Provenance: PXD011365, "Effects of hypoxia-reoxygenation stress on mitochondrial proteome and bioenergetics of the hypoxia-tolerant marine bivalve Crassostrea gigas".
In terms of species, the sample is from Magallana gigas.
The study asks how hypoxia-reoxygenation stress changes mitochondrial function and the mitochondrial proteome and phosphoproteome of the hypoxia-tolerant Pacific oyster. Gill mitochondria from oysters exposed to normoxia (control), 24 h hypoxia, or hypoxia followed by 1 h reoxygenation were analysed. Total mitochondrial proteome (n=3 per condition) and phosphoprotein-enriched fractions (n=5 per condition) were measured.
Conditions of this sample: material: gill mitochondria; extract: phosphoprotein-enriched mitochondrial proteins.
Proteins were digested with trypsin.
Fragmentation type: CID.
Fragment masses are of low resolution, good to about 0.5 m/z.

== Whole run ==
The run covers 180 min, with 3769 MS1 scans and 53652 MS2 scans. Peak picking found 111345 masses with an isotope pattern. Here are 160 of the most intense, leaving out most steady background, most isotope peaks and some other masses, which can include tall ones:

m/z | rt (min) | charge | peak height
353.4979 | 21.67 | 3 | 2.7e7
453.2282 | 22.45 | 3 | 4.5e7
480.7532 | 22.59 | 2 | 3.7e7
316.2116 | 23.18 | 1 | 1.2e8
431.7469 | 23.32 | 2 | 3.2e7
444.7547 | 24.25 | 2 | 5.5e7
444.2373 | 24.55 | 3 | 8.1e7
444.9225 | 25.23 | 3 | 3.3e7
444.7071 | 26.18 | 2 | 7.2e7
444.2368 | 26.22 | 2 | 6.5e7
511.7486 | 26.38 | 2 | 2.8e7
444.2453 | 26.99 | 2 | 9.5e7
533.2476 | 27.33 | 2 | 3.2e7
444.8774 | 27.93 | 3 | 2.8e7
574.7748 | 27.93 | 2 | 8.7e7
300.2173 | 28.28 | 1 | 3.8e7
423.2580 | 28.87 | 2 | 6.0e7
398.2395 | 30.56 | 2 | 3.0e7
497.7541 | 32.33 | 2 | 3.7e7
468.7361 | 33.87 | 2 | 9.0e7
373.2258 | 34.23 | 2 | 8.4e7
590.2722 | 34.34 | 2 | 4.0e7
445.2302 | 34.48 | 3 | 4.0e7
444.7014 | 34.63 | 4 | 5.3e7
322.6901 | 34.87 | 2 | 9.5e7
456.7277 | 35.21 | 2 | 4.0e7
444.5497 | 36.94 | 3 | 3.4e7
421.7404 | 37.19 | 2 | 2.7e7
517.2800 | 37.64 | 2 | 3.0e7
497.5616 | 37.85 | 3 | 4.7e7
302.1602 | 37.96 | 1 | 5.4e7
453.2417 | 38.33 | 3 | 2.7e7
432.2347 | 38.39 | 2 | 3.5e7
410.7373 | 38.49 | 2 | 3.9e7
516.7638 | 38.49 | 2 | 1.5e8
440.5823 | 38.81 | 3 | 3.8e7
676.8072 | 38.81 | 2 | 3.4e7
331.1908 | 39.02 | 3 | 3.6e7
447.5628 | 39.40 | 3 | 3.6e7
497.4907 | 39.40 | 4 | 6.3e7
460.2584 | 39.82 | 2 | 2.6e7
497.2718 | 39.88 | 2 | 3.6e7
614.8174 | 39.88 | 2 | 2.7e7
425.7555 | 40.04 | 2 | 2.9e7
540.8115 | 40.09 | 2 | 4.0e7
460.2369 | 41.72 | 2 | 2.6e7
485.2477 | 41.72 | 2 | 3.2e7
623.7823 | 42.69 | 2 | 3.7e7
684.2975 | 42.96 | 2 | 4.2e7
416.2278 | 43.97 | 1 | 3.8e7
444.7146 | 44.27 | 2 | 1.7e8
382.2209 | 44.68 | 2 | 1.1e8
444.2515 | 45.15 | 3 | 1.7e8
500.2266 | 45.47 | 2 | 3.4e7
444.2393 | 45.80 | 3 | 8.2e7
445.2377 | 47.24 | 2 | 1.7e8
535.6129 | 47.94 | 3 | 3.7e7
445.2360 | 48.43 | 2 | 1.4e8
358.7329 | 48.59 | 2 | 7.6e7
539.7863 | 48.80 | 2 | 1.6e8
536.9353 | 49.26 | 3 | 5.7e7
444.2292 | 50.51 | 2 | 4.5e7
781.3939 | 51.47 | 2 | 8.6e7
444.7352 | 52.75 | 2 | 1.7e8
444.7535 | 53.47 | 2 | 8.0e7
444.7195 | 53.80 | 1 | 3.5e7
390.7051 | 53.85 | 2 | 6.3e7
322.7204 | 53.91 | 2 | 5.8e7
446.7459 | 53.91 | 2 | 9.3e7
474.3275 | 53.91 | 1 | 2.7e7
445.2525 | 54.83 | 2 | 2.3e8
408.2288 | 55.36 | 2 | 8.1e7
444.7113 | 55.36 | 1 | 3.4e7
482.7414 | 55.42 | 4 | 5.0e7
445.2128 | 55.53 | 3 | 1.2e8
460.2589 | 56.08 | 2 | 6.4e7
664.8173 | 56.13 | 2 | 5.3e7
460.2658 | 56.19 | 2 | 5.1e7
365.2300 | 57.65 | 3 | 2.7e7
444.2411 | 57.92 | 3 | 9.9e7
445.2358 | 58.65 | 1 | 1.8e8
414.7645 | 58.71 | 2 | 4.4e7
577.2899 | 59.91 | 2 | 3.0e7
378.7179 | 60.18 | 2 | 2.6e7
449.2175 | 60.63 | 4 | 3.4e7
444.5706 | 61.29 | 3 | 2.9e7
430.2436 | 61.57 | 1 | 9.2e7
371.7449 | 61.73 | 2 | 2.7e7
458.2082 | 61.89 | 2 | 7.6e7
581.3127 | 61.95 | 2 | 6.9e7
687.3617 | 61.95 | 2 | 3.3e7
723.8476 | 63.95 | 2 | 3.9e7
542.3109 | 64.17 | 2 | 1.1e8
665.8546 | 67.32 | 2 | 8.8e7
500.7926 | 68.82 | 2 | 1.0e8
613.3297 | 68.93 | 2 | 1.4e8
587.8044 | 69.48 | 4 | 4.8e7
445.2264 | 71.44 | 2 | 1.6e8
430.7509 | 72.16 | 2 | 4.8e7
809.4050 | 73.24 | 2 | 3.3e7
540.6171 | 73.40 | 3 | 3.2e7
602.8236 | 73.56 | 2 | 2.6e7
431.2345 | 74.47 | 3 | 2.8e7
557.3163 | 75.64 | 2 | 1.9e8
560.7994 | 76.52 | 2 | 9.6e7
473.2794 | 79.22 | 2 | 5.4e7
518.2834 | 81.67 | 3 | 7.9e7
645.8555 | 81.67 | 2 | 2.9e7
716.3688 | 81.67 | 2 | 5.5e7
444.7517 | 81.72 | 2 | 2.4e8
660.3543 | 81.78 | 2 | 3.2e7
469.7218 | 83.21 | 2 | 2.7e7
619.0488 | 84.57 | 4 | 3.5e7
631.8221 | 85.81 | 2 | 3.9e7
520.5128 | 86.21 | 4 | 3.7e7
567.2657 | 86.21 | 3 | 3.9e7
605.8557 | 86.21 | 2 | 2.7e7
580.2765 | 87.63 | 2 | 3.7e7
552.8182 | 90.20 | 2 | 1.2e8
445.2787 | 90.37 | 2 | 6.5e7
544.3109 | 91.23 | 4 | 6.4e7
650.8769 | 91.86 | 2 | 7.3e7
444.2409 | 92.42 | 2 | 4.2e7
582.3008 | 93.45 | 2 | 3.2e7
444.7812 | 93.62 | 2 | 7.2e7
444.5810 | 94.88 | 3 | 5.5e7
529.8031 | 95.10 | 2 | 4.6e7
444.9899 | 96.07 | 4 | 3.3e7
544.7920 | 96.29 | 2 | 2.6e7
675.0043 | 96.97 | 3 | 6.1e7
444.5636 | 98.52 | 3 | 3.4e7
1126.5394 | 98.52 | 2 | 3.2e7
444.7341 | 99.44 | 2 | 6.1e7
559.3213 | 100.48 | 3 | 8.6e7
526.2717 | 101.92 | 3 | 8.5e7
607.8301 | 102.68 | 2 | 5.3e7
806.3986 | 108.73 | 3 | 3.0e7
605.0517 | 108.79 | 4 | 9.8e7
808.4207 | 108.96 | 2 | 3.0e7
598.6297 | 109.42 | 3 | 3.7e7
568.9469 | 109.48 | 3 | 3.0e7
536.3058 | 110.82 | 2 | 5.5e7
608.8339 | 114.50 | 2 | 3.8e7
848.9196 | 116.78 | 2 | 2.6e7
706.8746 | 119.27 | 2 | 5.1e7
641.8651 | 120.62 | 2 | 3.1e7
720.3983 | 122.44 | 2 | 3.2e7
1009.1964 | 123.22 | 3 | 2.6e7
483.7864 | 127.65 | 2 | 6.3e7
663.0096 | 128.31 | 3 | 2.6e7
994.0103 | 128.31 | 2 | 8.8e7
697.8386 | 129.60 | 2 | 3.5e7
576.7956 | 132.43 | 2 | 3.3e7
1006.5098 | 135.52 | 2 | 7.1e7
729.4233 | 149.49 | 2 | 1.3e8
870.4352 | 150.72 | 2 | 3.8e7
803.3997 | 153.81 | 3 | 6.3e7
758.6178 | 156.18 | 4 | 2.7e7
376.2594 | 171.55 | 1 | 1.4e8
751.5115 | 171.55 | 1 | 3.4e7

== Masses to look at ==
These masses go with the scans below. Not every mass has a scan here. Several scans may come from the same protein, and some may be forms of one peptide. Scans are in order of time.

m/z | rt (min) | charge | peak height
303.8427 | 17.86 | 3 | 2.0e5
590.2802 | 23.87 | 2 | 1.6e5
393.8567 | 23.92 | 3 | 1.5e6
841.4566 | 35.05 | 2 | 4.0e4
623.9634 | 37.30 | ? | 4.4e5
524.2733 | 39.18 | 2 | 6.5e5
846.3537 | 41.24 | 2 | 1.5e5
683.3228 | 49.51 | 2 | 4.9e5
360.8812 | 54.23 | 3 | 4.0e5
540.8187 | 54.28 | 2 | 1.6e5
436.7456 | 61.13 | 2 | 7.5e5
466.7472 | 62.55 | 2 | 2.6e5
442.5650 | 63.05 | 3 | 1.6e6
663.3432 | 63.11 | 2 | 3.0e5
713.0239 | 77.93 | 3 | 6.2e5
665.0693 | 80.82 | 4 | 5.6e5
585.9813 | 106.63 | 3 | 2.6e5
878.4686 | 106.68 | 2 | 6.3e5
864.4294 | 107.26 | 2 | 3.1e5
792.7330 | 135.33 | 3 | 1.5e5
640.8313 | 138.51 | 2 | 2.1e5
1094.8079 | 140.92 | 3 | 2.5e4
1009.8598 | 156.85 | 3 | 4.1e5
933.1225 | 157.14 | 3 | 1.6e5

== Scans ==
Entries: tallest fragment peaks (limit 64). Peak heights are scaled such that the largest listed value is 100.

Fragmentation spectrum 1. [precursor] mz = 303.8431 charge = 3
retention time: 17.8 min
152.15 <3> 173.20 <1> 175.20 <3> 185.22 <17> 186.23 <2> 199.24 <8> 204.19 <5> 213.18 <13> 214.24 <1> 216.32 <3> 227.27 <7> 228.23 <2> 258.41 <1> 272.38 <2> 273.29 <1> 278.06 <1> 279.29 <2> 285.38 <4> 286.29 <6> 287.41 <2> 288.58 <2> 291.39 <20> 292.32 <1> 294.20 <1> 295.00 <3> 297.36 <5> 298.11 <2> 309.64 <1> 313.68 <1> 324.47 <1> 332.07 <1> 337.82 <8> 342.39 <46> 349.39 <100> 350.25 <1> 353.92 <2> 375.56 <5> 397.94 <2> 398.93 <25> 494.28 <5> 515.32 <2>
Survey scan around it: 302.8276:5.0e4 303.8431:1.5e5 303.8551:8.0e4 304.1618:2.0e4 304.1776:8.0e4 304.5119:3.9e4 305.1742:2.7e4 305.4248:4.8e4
Fragment assignments: 204.19: y2 +GK | 285.38: y5 2+ +HID | 349.39: y7 2+ +AG | 398.93: y8 2+ +V | 213.18: b2 +LV | 185.22: a2
ID: LVAGHIDGK
Chance of being right: 0.99

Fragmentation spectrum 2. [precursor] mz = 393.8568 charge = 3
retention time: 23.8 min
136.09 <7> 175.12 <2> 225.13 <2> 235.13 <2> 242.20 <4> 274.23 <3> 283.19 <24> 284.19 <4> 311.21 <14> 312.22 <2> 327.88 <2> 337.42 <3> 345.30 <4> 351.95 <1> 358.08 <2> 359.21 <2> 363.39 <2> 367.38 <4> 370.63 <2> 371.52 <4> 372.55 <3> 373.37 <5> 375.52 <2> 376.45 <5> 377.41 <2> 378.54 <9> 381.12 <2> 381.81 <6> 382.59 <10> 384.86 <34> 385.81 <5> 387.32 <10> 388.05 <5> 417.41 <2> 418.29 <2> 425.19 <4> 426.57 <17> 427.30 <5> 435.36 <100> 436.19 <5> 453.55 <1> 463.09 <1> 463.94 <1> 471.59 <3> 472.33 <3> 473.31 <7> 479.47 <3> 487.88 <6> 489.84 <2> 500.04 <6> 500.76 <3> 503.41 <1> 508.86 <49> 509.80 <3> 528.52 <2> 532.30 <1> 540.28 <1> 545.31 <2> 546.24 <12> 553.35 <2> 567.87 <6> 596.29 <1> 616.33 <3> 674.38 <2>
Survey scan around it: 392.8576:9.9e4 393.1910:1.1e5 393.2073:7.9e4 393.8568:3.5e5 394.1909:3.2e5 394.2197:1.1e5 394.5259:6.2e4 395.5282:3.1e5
Fragment assignments: 175.12: y1 +R | 274.23: y2 +V | 378.54: y6 2+ | 435.36: y7 2+ +N | 508.86: y8 2+ +F | 311.21: b2 +YF | 425.19: b3 +N | 283.19: a2 | 426.57: y7-H2O 2+ or y7-NH3 2+
ID: YFNTNHEVR
Chance of being right: 0.99

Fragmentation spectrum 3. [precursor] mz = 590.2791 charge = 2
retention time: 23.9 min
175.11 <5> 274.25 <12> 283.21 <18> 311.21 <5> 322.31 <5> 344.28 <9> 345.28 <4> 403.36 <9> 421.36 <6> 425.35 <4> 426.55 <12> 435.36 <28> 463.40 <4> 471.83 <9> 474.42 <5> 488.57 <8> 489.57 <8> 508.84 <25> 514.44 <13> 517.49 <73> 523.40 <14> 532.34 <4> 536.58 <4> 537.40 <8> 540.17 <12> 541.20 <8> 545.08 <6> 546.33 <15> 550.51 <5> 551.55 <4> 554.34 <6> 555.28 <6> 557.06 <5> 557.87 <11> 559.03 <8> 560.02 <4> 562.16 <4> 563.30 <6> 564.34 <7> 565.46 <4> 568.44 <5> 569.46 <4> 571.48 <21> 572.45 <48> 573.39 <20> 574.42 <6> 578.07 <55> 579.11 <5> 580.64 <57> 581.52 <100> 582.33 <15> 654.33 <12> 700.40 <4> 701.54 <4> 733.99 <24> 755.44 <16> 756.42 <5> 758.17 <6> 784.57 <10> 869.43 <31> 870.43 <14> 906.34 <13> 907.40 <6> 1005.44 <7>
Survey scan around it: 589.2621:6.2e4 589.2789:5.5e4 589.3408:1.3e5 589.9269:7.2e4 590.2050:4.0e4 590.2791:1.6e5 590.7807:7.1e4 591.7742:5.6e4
Same neutral mass as scan 2, at another charge and at about the same time. Recurring here: scan 2's b2, y1, y2, y7 2+ and y8 2+.
Fragment assignments: 175.11: y1 +R | 274.25: y2 +V | 403.36: y3 +E | 540.17: y4 +H | 654.33: y5 +N | 755.44: y6 +T | 869.43: y7 +N | 435.36: y7 2+ | 508.84: y8 2+ +F | 311.21: b2 +YF | 906.34: b7 | 1005.44: b8 +V | 283.21: a2 | 581.52: precursor-H2O 2+ | 756.42: y6 M+1 | 870.43: y7 M+1 | 907.40: b7 M+1
ID: YFNTNHEVR
Chance of being right: 0.99

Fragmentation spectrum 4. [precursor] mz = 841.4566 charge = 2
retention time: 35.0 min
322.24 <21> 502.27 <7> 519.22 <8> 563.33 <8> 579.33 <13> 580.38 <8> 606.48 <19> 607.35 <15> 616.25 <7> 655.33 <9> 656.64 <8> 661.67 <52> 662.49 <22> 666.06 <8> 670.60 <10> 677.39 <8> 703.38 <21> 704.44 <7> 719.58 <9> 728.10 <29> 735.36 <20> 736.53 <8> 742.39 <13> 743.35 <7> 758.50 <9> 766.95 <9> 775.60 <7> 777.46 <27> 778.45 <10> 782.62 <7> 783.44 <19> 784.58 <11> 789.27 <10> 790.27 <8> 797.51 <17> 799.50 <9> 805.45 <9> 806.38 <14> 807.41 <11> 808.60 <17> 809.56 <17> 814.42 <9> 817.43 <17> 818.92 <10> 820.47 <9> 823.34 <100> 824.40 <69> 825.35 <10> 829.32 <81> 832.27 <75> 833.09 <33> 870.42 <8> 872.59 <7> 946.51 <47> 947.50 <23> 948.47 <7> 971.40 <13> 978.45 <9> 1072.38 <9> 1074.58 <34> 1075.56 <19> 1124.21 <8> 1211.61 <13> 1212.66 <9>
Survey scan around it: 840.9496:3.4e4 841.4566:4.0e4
Fragment assignments: 616.25: y5 | 703.38: y6 +S | 946.51: y8 +NE | 1074.58: y9 +K | 1211.61: y10 +H | 606.48: y10 2+ | 670.60: y11 2+ +Q | 728.10: y12 2+ +D | 735.36: b6 | 978.45: b8 +NE | 814.42: y7-H2O | 579.33: a5 | 704.44: y6 M+1 | 736.53: b6 M+1 | 947.50: y8 M+1 | 1075.56: y9 M+1 | 1212.66: y10 M+1
ID: ILDQHKNESTNIIR picked at isotope +1
Chance of being right: 0.99

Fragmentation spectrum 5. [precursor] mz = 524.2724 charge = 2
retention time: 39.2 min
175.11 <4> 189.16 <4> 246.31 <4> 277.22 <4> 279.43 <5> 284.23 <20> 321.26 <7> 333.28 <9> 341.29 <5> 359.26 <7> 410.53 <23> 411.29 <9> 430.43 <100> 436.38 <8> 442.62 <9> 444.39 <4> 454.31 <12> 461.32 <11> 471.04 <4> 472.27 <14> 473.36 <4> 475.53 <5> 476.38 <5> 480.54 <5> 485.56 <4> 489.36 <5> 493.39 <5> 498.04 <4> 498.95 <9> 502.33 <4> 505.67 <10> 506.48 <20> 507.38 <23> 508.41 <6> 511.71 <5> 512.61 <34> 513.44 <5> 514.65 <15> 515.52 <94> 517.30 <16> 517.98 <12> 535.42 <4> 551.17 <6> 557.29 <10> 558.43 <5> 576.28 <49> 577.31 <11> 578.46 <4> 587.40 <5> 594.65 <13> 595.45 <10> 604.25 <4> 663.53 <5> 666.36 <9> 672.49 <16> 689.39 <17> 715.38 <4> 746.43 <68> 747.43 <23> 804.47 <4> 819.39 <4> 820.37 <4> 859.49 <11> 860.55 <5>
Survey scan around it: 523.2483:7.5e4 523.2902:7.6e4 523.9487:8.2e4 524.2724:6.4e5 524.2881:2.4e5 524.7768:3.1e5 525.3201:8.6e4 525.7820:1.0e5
Fragment assignments: 175.11: y1 +R | 246.31: y2 +A | 333.28: y3 +S | 461.32: y4 +Q | 576.28: y5 +D | 689.39: y6 +L | 746.43: y7 +G | 859.49: y8 +I | 430.43: y8 2+ | 189.16: b2 +ST | 359.26: b4 +IG | 472.27: b5 +L | 587.40: b6 +D | 715.38: b7 +Q | 284.23: b3-H2O | 341.29: b4-H2O | 454.31: b5-H2O | 515.52: precursor-H2O 2+ | 473.36: b5 M+1 | 577.31: y5 M+1 | 747.43: y7 M+1 | 860.55: y8 M+1
ID: STIGLDQSAR
Chance of being right: 0.99

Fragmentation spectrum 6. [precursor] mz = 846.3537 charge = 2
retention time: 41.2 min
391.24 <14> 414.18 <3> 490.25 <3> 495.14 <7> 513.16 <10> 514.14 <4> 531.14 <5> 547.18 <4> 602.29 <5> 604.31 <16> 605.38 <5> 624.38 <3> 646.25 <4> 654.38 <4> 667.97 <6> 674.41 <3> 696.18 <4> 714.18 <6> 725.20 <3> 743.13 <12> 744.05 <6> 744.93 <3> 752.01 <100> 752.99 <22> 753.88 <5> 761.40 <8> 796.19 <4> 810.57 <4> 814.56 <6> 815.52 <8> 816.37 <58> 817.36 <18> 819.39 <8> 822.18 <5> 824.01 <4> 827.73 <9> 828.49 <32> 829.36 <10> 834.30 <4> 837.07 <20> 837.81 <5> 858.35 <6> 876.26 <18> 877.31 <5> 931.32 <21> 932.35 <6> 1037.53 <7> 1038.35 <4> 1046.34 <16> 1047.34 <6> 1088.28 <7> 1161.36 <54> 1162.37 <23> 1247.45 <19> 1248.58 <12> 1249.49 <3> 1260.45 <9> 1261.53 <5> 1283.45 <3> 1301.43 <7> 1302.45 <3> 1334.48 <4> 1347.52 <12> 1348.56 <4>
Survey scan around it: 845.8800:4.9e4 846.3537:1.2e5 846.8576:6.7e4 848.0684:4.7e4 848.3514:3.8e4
Fragment assignments: 391.24: y3 +SER | 490.25: y4 +V | 547.18: y5 +G | 604.31: y6 +G | 816.37: y8 +PD | 931.32: y9 +D | 1046.34: y10 +D | 1161.36: y11 +D | 1260.45: y12 +V | 1347.52: y13 +S | 674.41: y13 2+ | 531.14: b6 | 646.25: b7 +D | 761.40: b8 +D | 876.26: b9 +D | 1088.28: b11 +PD | 1301.43: b14 +GGV | 414.18: b5-H2O | 513.16: b6-H2O | 858.35: b9-H2O | 1283.45: b14-H2O | 837.07: precursor-H2O 2+ | 514.14: b6-H2O M+1 | 605.38: y6 M+1 | 817.36: y8 M+1 | 877.31: b9 M+1 | 932.35: y9 M+1 | 1047.34: y10 M+1 | 1162.37: y11 M+1 | 1261.53: y12 M+1 | 1302.45: b14 M+1 | 1348.56: y13 M+1
ID: ADGTSVDDDPDGGVSER
Chance of being right: 0.99

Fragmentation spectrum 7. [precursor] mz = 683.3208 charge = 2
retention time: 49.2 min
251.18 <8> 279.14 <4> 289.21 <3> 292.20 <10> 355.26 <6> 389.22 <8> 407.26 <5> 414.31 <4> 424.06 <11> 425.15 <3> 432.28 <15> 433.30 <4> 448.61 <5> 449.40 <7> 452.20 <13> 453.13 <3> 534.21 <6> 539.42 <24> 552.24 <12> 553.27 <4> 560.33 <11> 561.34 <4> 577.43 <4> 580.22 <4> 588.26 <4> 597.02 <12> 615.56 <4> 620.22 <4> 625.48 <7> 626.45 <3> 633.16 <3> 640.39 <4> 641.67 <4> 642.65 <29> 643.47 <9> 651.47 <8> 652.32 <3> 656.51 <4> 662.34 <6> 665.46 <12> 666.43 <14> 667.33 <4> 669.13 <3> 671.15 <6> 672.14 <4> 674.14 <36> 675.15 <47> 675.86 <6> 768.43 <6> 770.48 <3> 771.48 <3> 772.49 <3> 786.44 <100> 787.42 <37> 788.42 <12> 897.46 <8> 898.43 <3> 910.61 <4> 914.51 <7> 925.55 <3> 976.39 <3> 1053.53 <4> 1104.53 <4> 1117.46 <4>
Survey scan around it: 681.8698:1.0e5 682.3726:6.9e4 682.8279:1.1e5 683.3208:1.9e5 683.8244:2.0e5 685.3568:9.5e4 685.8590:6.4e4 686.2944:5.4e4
Fragment assignments: 432.28: y4 | 560.33: y5 +K | 786.44: y7 +PE | 914.51: y8 +Q | 539.42: y9 2+ +Y | 597.02: y10 2+ +D | 289.21: b2 +[+42.0106]-MD | 452.20: b3 +Y | 580.22: b4 +Q | 414.31: y4-H2O | 768.43: y7-H2O | 897.46: y8-NH3 | 424.06: a3 | 552.24: a4 | 674.14: precursor-H2O 2+ | 675.15: precursor-NH3 2+ | 433.30: y4 M+1 | 453.13: b3 M+1 | 561.34: y5 M+1 | 787.42: y7 M+1 | 898.43: y8-NH3 M+1
ID: [+42.0106]-MDYQPEKPSTK
Chance of being right: 0.99

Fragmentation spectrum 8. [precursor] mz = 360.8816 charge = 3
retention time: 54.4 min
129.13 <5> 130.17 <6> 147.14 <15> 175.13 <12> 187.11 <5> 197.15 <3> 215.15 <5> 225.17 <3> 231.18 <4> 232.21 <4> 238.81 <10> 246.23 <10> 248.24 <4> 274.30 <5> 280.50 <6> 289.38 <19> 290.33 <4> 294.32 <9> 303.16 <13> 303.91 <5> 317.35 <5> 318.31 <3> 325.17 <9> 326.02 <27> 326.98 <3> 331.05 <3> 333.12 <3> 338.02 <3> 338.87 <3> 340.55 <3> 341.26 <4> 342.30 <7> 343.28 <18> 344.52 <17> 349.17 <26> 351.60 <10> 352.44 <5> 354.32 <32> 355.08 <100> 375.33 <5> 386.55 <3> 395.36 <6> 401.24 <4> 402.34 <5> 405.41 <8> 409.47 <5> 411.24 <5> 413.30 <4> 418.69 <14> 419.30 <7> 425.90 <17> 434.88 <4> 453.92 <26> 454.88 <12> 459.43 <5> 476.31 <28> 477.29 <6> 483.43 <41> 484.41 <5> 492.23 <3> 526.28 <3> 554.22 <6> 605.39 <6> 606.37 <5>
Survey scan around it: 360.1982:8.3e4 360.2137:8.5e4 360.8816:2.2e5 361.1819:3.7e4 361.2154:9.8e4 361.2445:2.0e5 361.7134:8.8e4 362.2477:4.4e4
Fragment assignments: 147.14: y1 +K | 246.23: y2 +V | 375.33: y3 +E | 476.31: y4 +T | 238.81: y4 2+ | 405.41: b3 +YKL | 492.23: b4 +S | 605.39: b5 +L | 303.16: b5 2+ | 418.69: b7 2+ +TE | 294.32: b5-H2O 2+ | 355.08: precursor-H2O 3+ | 477.29: y4 M+1
ID: YKLSLTEVK
Chance of being right: 0.95

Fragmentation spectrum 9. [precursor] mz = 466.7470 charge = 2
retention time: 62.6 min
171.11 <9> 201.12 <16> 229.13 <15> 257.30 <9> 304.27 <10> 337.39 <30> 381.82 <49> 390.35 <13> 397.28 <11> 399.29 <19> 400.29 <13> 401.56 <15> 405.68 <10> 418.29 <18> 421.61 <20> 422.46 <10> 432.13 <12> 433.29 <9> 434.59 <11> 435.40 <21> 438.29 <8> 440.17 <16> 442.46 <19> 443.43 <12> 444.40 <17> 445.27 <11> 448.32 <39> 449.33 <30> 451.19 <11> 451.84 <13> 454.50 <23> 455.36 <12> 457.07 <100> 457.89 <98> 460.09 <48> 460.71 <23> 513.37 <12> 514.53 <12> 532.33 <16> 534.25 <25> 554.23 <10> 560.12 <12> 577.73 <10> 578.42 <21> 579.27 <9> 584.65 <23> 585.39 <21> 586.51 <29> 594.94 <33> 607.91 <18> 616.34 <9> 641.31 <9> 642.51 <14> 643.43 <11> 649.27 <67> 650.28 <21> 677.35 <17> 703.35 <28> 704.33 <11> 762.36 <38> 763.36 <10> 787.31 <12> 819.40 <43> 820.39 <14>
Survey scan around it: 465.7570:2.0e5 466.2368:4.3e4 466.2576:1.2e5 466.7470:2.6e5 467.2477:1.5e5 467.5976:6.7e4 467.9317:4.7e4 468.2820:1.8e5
Fragment assignments: 534.25: y4 | 649.27: y5 +D | 762.36: y6 +I | 381.82: y6 2+ | 819.40: y7 +G | 171.11: b2 +LG | 399.29: b4 +ID | 650.28: y5 M+1 | 763.36: y6 M+1 | 820.39: y7 M+1
ID: LGIDC[+57.0215]LNK
Chance of being right: 0.95

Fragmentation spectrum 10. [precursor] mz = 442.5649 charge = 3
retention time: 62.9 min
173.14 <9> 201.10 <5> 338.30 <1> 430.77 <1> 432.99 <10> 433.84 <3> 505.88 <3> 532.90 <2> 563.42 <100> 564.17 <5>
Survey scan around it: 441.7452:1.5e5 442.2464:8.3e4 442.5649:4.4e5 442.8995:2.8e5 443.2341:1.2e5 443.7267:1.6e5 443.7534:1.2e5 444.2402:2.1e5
Fragment assignments: 505.88: y9 2+ | 563.42: y10 2+ +D | 201.10: b2 +SI | 173.14: a2
ID: SIDDNAATHLIR
Chance of being right: 0.90

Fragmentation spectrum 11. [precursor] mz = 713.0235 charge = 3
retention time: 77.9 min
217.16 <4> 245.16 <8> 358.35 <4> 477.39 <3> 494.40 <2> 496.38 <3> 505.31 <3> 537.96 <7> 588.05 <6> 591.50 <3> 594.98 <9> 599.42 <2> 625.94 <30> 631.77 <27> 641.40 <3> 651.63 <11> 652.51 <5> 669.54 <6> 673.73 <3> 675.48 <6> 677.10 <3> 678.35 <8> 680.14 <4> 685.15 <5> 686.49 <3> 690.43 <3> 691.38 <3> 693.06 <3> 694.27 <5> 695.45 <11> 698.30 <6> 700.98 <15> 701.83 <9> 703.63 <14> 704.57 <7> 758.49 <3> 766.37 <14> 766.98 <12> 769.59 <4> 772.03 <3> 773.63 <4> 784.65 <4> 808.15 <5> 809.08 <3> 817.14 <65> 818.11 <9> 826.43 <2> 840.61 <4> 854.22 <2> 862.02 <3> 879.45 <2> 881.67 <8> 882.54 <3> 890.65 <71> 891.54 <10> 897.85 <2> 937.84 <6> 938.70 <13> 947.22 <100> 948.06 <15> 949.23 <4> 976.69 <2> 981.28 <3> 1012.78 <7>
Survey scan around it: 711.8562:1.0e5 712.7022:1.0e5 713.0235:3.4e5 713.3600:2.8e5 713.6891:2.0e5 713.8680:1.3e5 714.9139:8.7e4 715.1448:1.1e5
Fragment assignments: 641.40: y5 | 840.61: y8 +AGA | 537.96: y10 2+ +PH | 594.98: y11 2+ +N | 766.37: y14 2+ +NND | 817.14: y15 2+ +T | 890.65: y16 2+ +F | 947.22: y17 2+ +L | 631.77: y17 3+ | 245.16: b2 +IM | 358.35: b3 +L | 505.31: b4 +F | 695.45: y6-NH3 | 625.94: y17-H2O 3+ | 217.16: a2
ID: IMLFTNNDNPHAGAPQLQR
Chance of being right: 0.99

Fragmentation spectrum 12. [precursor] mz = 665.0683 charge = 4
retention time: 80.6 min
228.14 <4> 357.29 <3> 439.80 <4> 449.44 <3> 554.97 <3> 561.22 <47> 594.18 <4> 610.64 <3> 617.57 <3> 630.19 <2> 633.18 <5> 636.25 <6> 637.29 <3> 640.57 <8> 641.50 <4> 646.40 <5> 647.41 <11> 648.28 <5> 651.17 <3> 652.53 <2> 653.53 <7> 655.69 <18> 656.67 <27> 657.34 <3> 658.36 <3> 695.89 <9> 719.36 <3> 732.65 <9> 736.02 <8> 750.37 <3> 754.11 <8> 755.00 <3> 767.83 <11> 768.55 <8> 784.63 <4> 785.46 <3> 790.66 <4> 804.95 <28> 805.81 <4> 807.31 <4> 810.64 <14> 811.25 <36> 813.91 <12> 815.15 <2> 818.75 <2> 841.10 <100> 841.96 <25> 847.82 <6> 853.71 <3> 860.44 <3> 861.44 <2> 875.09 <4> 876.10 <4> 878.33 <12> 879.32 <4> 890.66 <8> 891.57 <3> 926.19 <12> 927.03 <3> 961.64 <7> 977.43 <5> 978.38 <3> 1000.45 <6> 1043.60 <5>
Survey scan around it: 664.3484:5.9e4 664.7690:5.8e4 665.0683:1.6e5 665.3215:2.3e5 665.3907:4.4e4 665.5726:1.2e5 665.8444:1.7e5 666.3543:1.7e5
Fragment assignments: 736.02: y13 2+ | 841.10: y15 2+ +PL | 561.22: y15 3+ | 890.66: y16 2+ +V | 926.19: y17 2+ +A | 961.64: y18 2+ +A | 695.89: y19 3+ +Y | 767.83: y21 3+ +SE | 228.14: b2 +VQ | 357.29: b3 +E | 807.31: b7 | 878.33: b8 +A | 977.43: b9 +V | 860.44: b8-H2O | 879.32: b8 M+1 | 978.38: b9 M+1
ID: VQESEYAAVPLSYAHDAHNASEIR
Chance of being right: 0.99

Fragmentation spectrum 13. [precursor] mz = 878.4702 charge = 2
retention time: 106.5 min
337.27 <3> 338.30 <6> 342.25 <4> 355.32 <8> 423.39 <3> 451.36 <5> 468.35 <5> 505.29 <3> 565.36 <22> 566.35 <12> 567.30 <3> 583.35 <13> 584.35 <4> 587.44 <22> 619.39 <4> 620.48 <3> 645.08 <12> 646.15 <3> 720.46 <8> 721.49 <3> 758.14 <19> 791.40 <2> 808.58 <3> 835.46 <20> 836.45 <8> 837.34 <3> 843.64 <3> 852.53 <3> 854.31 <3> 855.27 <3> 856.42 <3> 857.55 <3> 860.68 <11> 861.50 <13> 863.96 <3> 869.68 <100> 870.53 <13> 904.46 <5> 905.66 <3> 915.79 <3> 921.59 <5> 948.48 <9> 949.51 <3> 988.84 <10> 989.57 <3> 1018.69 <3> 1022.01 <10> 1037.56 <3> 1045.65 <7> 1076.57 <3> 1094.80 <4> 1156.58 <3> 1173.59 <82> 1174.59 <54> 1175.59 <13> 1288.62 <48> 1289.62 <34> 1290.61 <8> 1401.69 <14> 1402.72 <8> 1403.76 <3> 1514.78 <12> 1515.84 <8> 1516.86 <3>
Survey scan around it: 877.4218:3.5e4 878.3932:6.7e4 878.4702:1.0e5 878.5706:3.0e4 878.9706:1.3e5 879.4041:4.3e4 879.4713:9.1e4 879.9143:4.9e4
Fragment assignments: 505.29: y4 | 619.39: y5 +N | 720.46: y6 +T | 835.46: y7 +D | 948.48: y8 +I | 1076.57: y9 +Q | 1173.59: y10 +P | 587.44: y10 2+ | 1288.62: y11 +D | 645.08: y11 2+ | 1401.69: y12 +I | 1514.78: y13 +L | 758.14: y13 2+ | 355.32: b3 +QIL | 468.35: b4 +I | 583.35: b5 +D | 808.58: b7 +PQ | 921.59: b8 +I | 1156.58: y10-NH3 | 337.27: b3-H2O | 338.30: b3-NH3 | 451.36: b4-NH3 | 565.36: b5-H2O | 791.40: b7-NH3 | 904.46: b8-NH3 | 1018.69: b9-H2O | 869.68: precursor-H2O 2+ | 584.35: b5 M+1 | 721.49: y6 M+1 | 836.45: y7 M+1 | 905.66: b8-NH3 M+1 | 949.51: y8 M+1 | 1174.59: y10 M+1 | 1289.62: y11 M+1 | 1402.72: y12 M+1 | 1515.84: y13 M+1
ID: QILIDPQIDTNMNLK
Chance of being right: 0.99

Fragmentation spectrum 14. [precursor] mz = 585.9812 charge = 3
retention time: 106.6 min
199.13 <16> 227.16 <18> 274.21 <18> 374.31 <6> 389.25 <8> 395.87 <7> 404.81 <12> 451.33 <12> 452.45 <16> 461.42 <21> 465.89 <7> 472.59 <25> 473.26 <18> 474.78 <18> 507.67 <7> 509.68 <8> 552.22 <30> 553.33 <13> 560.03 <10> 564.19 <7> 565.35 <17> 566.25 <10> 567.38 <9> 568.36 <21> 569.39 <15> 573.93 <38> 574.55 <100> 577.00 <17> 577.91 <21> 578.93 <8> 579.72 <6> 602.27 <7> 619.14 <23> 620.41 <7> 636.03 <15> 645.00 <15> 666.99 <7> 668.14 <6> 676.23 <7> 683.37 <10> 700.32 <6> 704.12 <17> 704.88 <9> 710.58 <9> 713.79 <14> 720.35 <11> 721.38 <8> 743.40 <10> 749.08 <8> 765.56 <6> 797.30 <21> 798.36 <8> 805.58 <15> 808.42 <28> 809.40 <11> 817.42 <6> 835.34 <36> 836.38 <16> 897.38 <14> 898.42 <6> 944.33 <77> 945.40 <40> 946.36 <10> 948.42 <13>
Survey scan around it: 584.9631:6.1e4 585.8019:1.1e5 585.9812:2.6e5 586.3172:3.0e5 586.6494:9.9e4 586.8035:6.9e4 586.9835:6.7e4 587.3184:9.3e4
The same neutral mass as scan 13, in a different charge state and at about the same time. The peaks in common include that scan's b7, y5, y6, y7, y8 and y11 2+.
Fragment assignments: 374.31: y3 +NLK | 619.14: y5 +NM | 720.35: y6 +T | 835.34: y7 +D | 948.42: y8 +I | 474.78: y8 2+ | 645.00: y11 2+ +DPQ | 808.42: b7 | 404.81: b7 2+ | 461.42: b8 2+ +I | 602.27: y5-NH3 | 817.42: y7-H2O | 465.89: y8-H2O 2+ | 451.33: b4-NH3 | 565.35: b5-H2O | 395.87: b7-H2O 2+ | 452.45: b8-H2O 2+ | 509.68: b9-H2O 2+ | 749.08: b13 2+ or y13-H2O 2+ | 805.58: b14 2+ or y14-H2O 2+ | 809.40: b7 M+1 | 836.38: y7 M+1
ID: QILIDPQIDTNMNLK
Chance of being right: 0.90

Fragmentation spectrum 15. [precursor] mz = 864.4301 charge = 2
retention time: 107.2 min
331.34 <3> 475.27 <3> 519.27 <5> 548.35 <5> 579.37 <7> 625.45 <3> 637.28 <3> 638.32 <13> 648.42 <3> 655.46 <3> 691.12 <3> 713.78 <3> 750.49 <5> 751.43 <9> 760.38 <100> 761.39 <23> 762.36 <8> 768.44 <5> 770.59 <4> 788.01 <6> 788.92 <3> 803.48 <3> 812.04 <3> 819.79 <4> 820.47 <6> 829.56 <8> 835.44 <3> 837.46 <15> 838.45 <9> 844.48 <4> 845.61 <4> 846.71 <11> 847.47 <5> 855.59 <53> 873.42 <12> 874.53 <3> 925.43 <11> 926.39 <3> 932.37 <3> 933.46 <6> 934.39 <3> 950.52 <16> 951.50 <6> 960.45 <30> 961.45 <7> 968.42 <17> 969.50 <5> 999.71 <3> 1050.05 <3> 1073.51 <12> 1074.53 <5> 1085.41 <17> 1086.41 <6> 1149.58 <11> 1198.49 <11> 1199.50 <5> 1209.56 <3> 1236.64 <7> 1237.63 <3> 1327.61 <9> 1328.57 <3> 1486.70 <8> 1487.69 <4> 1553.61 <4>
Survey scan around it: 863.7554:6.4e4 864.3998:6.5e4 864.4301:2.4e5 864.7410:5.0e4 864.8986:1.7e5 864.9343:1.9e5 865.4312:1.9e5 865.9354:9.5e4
Fragment assignments: 548.35: y4 | 760.38: y6 +PD | 873.42: y7 +L | 960.45: y8 +S | 1073.51: y9 +L | 1236.64: y10 +Y | 1486.70: y12 +SY | 768.44: b6 | 968.42: b8 +SL | 1553.61: b13 | 475.27: b4-NH3 | 637.28: b5-H2O | 638.32: b5-NH3 | 750.49: b6-H2O | 751.43: b6-NH3 | 837.46: b7-H2O | 950.52: b8-H2O | 855.59: precursor-H2O 2+ | 761.39: y6 M+1 | 838.45: b7-H2O M+1 | 874.53: y7 M+1 | 961.45: y8 M+1 | 969.50: b8 M+1 | 1074.53: y9 M+1 | 1237.63: y10 M+1 | 1487.69: y12 M+1
ID: QISYYLSLPDNVC[+57.0215]R
Chance of being right: 0.90

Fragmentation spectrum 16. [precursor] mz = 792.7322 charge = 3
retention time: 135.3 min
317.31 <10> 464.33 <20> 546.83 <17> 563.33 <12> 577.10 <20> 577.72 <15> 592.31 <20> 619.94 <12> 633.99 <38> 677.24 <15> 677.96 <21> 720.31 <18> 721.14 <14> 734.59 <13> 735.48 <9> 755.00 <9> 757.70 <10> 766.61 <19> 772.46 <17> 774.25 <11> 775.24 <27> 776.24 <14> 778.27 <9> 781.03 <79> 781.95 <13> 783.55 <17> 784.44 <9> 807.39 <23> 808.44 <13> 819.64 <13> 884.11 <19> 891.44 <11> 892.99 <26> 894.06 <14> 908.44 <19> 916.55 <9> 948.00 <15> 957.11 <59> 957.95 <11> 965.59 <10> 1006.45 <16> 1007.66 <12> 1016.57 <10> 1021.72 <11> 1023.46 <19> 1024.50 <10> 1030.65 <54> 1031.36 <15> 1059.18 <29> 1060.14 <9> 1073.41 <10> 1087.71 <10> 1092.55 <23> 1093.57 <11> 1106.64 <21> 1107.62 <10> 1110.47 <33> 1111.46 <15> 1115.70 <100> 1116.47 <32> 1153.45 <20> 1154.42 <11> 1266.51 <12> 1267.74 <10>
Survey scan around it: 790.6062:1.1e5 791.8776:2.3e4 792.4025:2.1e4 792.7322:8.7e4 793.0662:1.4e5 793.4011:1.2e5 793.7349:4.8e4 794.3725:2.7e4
Fragment assignments: 317.31: y3 +GLK | 464.33: y4 +F | 592.31: y5 +Q | 720.31: y6 +Q | 807.39: y7 +S | 908.44: y8 +T | 1023.46: y9 +D | 1110.47: y10 +S | 778.27: b8 | 1006.45: b10 +LD | 1153.45: b11 +F | 577.72: b11 2+ | 1266.51: b12 +I | 633.99: b12 2+ | 892.99: b17 2+ | 1030.65: b19 2+ +QF | 1059.18: b20 2+ +G | 1115.70: b21 2+ +L | 1106.64: b21-H2O 2+ | 948.00: b18-H2O 2+ or y17-H2O 2+ | 957.11: y17 2+ or b18 2+ | 808.44: y7 M+1 | 1024.50: y9 M+1 | 1111.46: y10 M+1 | 1154.42: b11 M+1
ID: VVAGHNEALDFISDTSQQFGLK
Chance of being right: 0.99

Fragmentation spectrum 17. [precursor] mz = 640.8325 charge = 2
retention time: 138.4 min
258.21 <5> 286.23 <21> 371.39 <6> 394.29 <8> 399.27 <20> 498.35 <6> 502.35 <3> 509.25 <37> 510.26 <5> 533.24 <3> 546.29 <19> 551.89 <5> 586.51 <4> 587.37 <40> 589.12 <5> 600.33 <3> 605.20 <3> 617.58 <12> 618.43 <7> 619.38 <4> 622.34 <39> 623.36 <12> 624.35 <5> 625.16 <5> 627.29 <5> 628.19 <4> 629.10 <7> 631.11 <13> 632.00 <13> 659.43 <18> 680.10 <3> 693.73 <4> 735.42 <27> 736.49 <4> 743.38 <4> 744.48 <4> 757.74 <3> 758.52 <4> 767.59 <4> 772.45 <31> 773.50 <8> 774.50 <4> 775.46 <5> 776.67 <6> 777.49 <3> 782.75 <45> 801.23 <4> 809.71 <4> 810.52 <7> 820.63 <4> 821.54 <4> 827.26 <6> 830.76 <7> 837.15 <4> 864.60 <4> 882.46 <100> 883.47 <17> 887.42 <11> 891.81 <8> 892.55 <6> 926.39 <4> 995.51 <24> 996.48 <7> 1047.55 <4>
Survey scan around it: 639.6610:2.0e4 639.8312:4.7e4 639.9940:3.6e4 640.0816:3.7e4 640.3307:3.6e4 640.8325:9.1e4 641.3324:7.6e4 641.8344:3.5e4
Fragment assignments: 394.29: y3 +C[+57.0215]SK | 509.25: y4 +D | 622.34: y5 +I | 735.42: y6 +L | 882.46: y7 +F | 995.51: y8 +I | 498.35: y8 2+ | 286.23: b3 +DGL | 399.27: b4 +I | 546.29: b5 +F | 659.43: b6 +L | 772.45: b7 +I | 887.42: b8 +D | 1047.55: b9 +C[+57.0215] | 258.21: a3 | 510.26: y4 M+1 | 623.36: y5 M+1 | 736.49: y6 M+1 | 773.50: b7 M+1 | 883.47: y7 M+1 | 996.48: y8 M+1
ID: DGLIFLIDC[+57.0215]SK
Chance of being right: 0.99

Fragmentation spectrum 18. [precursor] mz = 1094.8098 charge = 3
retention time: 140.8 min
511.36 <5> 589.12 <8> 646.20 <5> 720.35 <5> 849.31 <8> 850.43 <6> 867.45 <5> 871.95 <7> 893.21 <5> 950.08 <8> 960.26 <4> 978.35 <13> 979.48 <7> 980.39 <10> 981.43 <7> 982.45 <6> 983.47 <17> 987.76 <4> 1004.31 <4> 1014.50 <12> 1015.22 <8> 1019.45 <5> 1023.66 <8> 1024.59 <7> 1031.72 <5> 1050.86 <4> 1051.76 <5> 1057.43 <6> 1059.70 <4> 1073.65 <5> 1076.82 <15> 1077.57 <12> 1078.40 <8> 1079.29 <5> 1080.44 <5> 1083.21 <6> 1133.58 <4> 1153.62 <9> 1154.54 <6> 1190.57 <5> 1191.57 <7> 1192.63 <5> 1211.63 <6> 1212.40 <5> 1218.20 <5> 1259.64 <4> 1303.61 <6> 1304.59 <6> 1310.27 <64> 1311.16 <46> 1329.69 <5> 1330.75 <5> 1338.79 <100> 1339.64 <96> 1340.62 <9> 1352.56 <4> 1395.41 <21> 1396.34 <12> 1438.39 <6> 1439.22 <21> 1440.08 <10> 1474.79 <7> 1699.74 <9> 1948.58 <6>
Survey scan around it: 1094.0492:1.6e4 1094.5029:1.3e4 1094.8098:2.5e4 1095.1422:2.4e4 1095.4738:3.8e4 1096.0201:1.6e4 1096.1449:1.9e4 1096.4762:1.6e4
Fragment assignments: 871.95: y16 2+ | 950.08: y18 2+ +GV | 1023.66: y19 2+ +F | 1153.62: y21 2+ +FL | 1218.20: y22 2+ +E | 1310.27: y24 2+ +PS | 1338.79: y25 2+ +G | 1395.41: y26 2+ +L | 983.47: y28 3+ +AS | 1259.64: b24 2+ | 1014.50: y19-H2O 2+ | 1329.69: y25-H2O 2+ | 646.20: b7-H2O
ID: DGYASLGPSEFLFGVYDGHGGC[+71.0371]GC[+57.0215]SSTVSER
Chance of being right: 0.35
Alternatives: other (confidence 0.65)

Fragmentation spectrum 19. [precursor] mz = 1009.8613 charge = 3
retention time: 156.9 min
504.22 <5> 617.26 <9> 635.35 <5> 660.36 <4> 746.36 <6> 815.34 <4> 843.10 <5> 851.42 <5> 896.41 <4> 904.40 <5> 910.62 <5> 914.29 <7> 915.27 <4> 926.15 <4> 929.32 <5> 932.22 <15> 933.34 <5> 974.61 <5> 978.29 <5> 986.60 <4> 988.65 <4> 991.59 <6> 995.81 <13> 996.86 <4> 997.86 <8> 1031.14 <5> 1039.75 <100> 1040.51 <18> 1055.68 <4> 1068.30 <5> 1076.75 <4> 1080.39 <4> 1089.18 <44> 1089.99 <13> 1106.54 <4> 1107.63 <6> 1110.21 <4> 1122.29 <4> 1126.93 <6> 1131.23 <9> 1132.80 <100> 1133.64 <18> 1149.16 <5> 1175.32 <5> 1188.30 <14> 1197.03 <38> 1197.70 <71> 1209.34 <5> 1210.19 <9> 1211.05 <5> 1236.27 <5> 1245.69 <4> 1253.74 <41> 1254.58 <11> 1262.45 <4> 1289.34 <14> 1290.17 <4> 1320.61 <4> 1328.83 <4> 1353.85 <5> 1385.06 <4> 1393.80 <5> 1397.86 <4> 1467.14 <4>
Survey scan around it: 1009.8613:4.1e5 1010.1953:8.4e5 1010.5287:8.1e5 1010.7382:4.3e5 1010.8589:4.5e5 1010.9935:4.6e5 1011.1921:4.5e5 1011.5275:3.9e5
Fragment assignments: 660.36: y6 | 910.62: y8 +IH | 1039.75: y20 2+ | 1089.18: y21 2+ +V | 1132.80: y22 2+ +S | 1197.03: y23 2+ +E | 1253.74: y24 2+ +L | 1289.34: y25 2+ +A | 1353.85: y26 2+ +E | 932.22: y27 3+ +S | 635.35: b6 | 851.42: b8 +ES | 1188.30: y23-H2O 2+ | 617.26: b6-H2O | 746.36: b7-H2O
ID: SFSEALESVPLALAENSGFAPIHTLADIK
Chance of being right: 0.90

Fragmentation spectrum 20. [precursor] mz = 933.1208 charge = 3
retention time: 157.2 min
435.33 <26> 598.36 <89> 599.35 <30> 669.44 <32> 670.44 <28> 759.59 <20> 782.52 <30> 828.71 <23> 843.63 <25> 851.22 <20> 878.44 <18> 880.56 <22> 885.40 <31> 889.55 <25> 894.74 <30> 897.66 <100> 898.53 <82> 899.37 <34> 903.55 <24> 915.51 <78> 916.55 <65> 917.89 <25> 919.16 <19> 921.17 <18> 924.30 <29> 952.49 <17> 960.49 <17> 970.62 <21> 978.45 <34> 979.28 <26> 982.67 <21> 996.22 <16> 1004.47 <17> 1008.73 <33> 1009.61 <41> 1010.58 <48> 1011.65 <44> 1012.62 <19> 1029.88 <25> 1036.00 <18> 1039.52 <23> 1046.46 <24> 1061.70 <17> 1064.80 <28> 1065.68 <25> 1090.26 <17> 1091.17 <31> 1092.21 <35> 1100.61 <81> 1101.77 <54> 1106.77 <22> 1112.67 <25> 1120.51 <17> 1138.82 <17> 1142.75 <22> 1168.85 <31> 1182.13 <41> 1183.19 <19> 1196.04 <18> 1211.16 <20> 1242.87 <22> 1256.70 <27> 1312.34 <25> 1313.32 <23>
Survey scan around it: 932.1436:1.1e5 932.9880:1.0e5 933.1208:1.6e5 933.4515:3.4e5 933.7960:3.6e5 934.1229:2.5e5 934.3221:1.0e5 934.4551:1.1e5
Fragment assignments: 435.33: y3 +FLR | 598.36: y4 +Y | 669.44: y5 +A | 782.52: y6 +L | 897.66: y7 +D | 1010.58: y8 +L | 1256.70: y10 +DM | 978.45: y16 2+ | 1091.17: y18 2+ +PE | 843.63: b7 | 1039.52: b9 +PV | 894.74: b15 2+ | 1008.73: b17 2+ +LD | 1100.61: b19 2+ +LA | 1182.13: b20 2+ +Y | 1312.34: b22 2+ +FL | 599.35: y4 M+1
ID: FLDKLPEPVEEEDDMLDLAYFLR
Chance of being right: 0.90

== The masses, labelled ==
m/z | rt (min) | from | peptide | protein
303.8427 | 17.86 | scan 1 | LVAGHIDGK | [Pyruvate dehydrogenase [acetyl-transferring]]-phosphatase 1, mitochondrial (K1R5T0)
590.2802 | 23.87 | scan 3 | YFNTNHEVR | [Pyruvate dehydrogenase [acetyl-transferring]]-phosphatase 1, mitochondrial (K1R5T0)
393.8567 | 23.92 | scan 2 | YFNTNHEVR | [Pyruvate dehydrogenase [acetyl-transferring]]-phosphatase 1, mitochondrial (K1R5T0)
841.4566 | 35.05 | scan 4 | ILDQHKNESTNIIR picked at isotope +1 | [Pyruvate dehydrogenase [acetyl-transferring]]-phosphatase 1, mitochondrial (K1R5T0)
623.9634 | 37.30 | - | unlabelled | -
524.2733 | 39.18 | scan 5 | STIGLDQSAR | Ras-related protein Rab-12 (K1QYQ0)
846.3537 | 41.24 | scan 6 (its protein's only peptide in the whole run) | ADGTSVDDDPDGGVSER | ATP-binding cassette sub-family D member 2 (A0A8W8LSS2) (rests on one peptide)
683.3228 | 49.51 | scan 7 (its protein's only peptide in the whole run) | [+42.0106]-MDYQPEKPSTK | V-type proton ATPase 21 kDa proteolipid subunit c'' (A0A8W8JMS4) (rests on one peptide)
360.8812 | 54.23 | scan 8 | YKLSLTEVK | [Pyruvate dehydrogenase [acetyl-transferring]]-phosphatase 1, mitochondrial (K1R5T0)
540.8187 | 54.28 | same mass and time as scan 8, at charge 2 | YKLSLTEVK | [Pyruvate dehydrogenase [acetyl-transferring]]-phosphatase 1, mitochondrial (K1R5T0)
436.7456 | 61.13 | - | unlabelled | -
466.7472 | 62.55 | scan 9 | LGIDC[+57.0215]LNK | T-complex protein 1 subunit epsilon (A0A8W8MZP4)
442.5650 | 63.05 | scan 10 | SIDDNAATHLIR | [Pyruvate dehydrogenase [acetyl-transferring]]-phosphatase 1, mitochondrial (K1R5T0)
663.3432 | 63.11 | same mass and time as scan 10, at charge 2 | SIDDNAATHLIR | [Pyruvate dehydrogenase [acetyl-transferring]]-phosphatase 1, mitochondrial (K1R5T0)
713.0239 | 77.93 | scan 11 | IMLFTNNDNPHAGAPQLQR | DNA helicase (A0A8W8NM60)
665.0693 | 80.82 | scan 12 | VQESEYAAVPLSYAHDAHNASEIR | [Pyruvate dehydrogenase [acetyl-transferring]]-phosphatase 1, mitochondrial (K1R5T0)
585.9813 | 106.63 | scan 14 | QILIDPQIDTNMNLK | [Pyruvate dehydrogenase [acetyl-transferring]]-phosphatase 1, mitochondrial (K1R5T0)
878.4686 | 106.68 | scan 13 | QILIDPQIDTNMNLK | [Pyruvate dehydrogenase [acetyl-transferring]]-phosphatase 1, mitochondrial (K1R5T0)
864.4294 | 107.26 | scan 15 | QISYYLSLPDNVC[+57.0215]R | [Pyruvate dehydrogenase [acetyl-transferring]]-phosphatase 1, mitochondrial (K1R5T0)
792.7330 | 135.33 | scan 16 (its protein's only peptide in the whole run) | VVAGHNEALDFISDTSQQFGLK | Malonyl CoA-acyl carrier protein transacylase, mitochondrial (K1QMS7) (rests on one peptide)
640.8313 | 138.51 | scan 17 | DGLIFLIDC[+57.0215]SK | DNA helicase (A0A8W8NM60)
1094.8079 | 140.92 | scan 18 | DGYASLGPSEFLFGVYDGHGGC[+71.0371]GC[+57.0215]SSTVSER (only a guess) | [Pyruvate dehydrogenase [acetyl-transferring]]-phosphatase 1, mitochondrial (K1R5T0), if the peptide is right
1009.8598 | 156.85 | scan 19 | SFSEALESVPLALAENSGFAPIHTLADIK | T-complex protein 1 subunit epsilon (A0A8W8MZP4)
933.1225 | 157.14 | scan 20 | FLDKLPEPVEEEDDMLDLAYFLR | 2Fe-2S ferredoxin-type domain-containing protein (A0A8W8LWK3)

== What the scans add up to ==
- Scans 1, 2, 3, 4, 8, 10, 12, 13, 14 and 15: 8 peptides of [Pyruvate dehydrogenase [acetyl-transferring]]-phosphatase 1, mitochondrial (CGI_10010416, K1R5T0, Magallana gigas). These scans cover residues 273-296, 298-311, 330-338, 343-351, 406-429, 446-457 and 466-479 of its 509 residues. Scan 18 may belong here too.
- Scans 9 and 19: 2 peptides of T-complex protein 1 subunit epsilon (A0A8W8MZP4, Magallana gigas). These scans cover residues 448-476 and 487-494 of its 678 residues.
- Scans 11 and 17: 2 peptides of DNA helicase (A0A8W8NM60, Magallana gigas). These scans cover residues 43-53 and 175-193 of its 621 residues.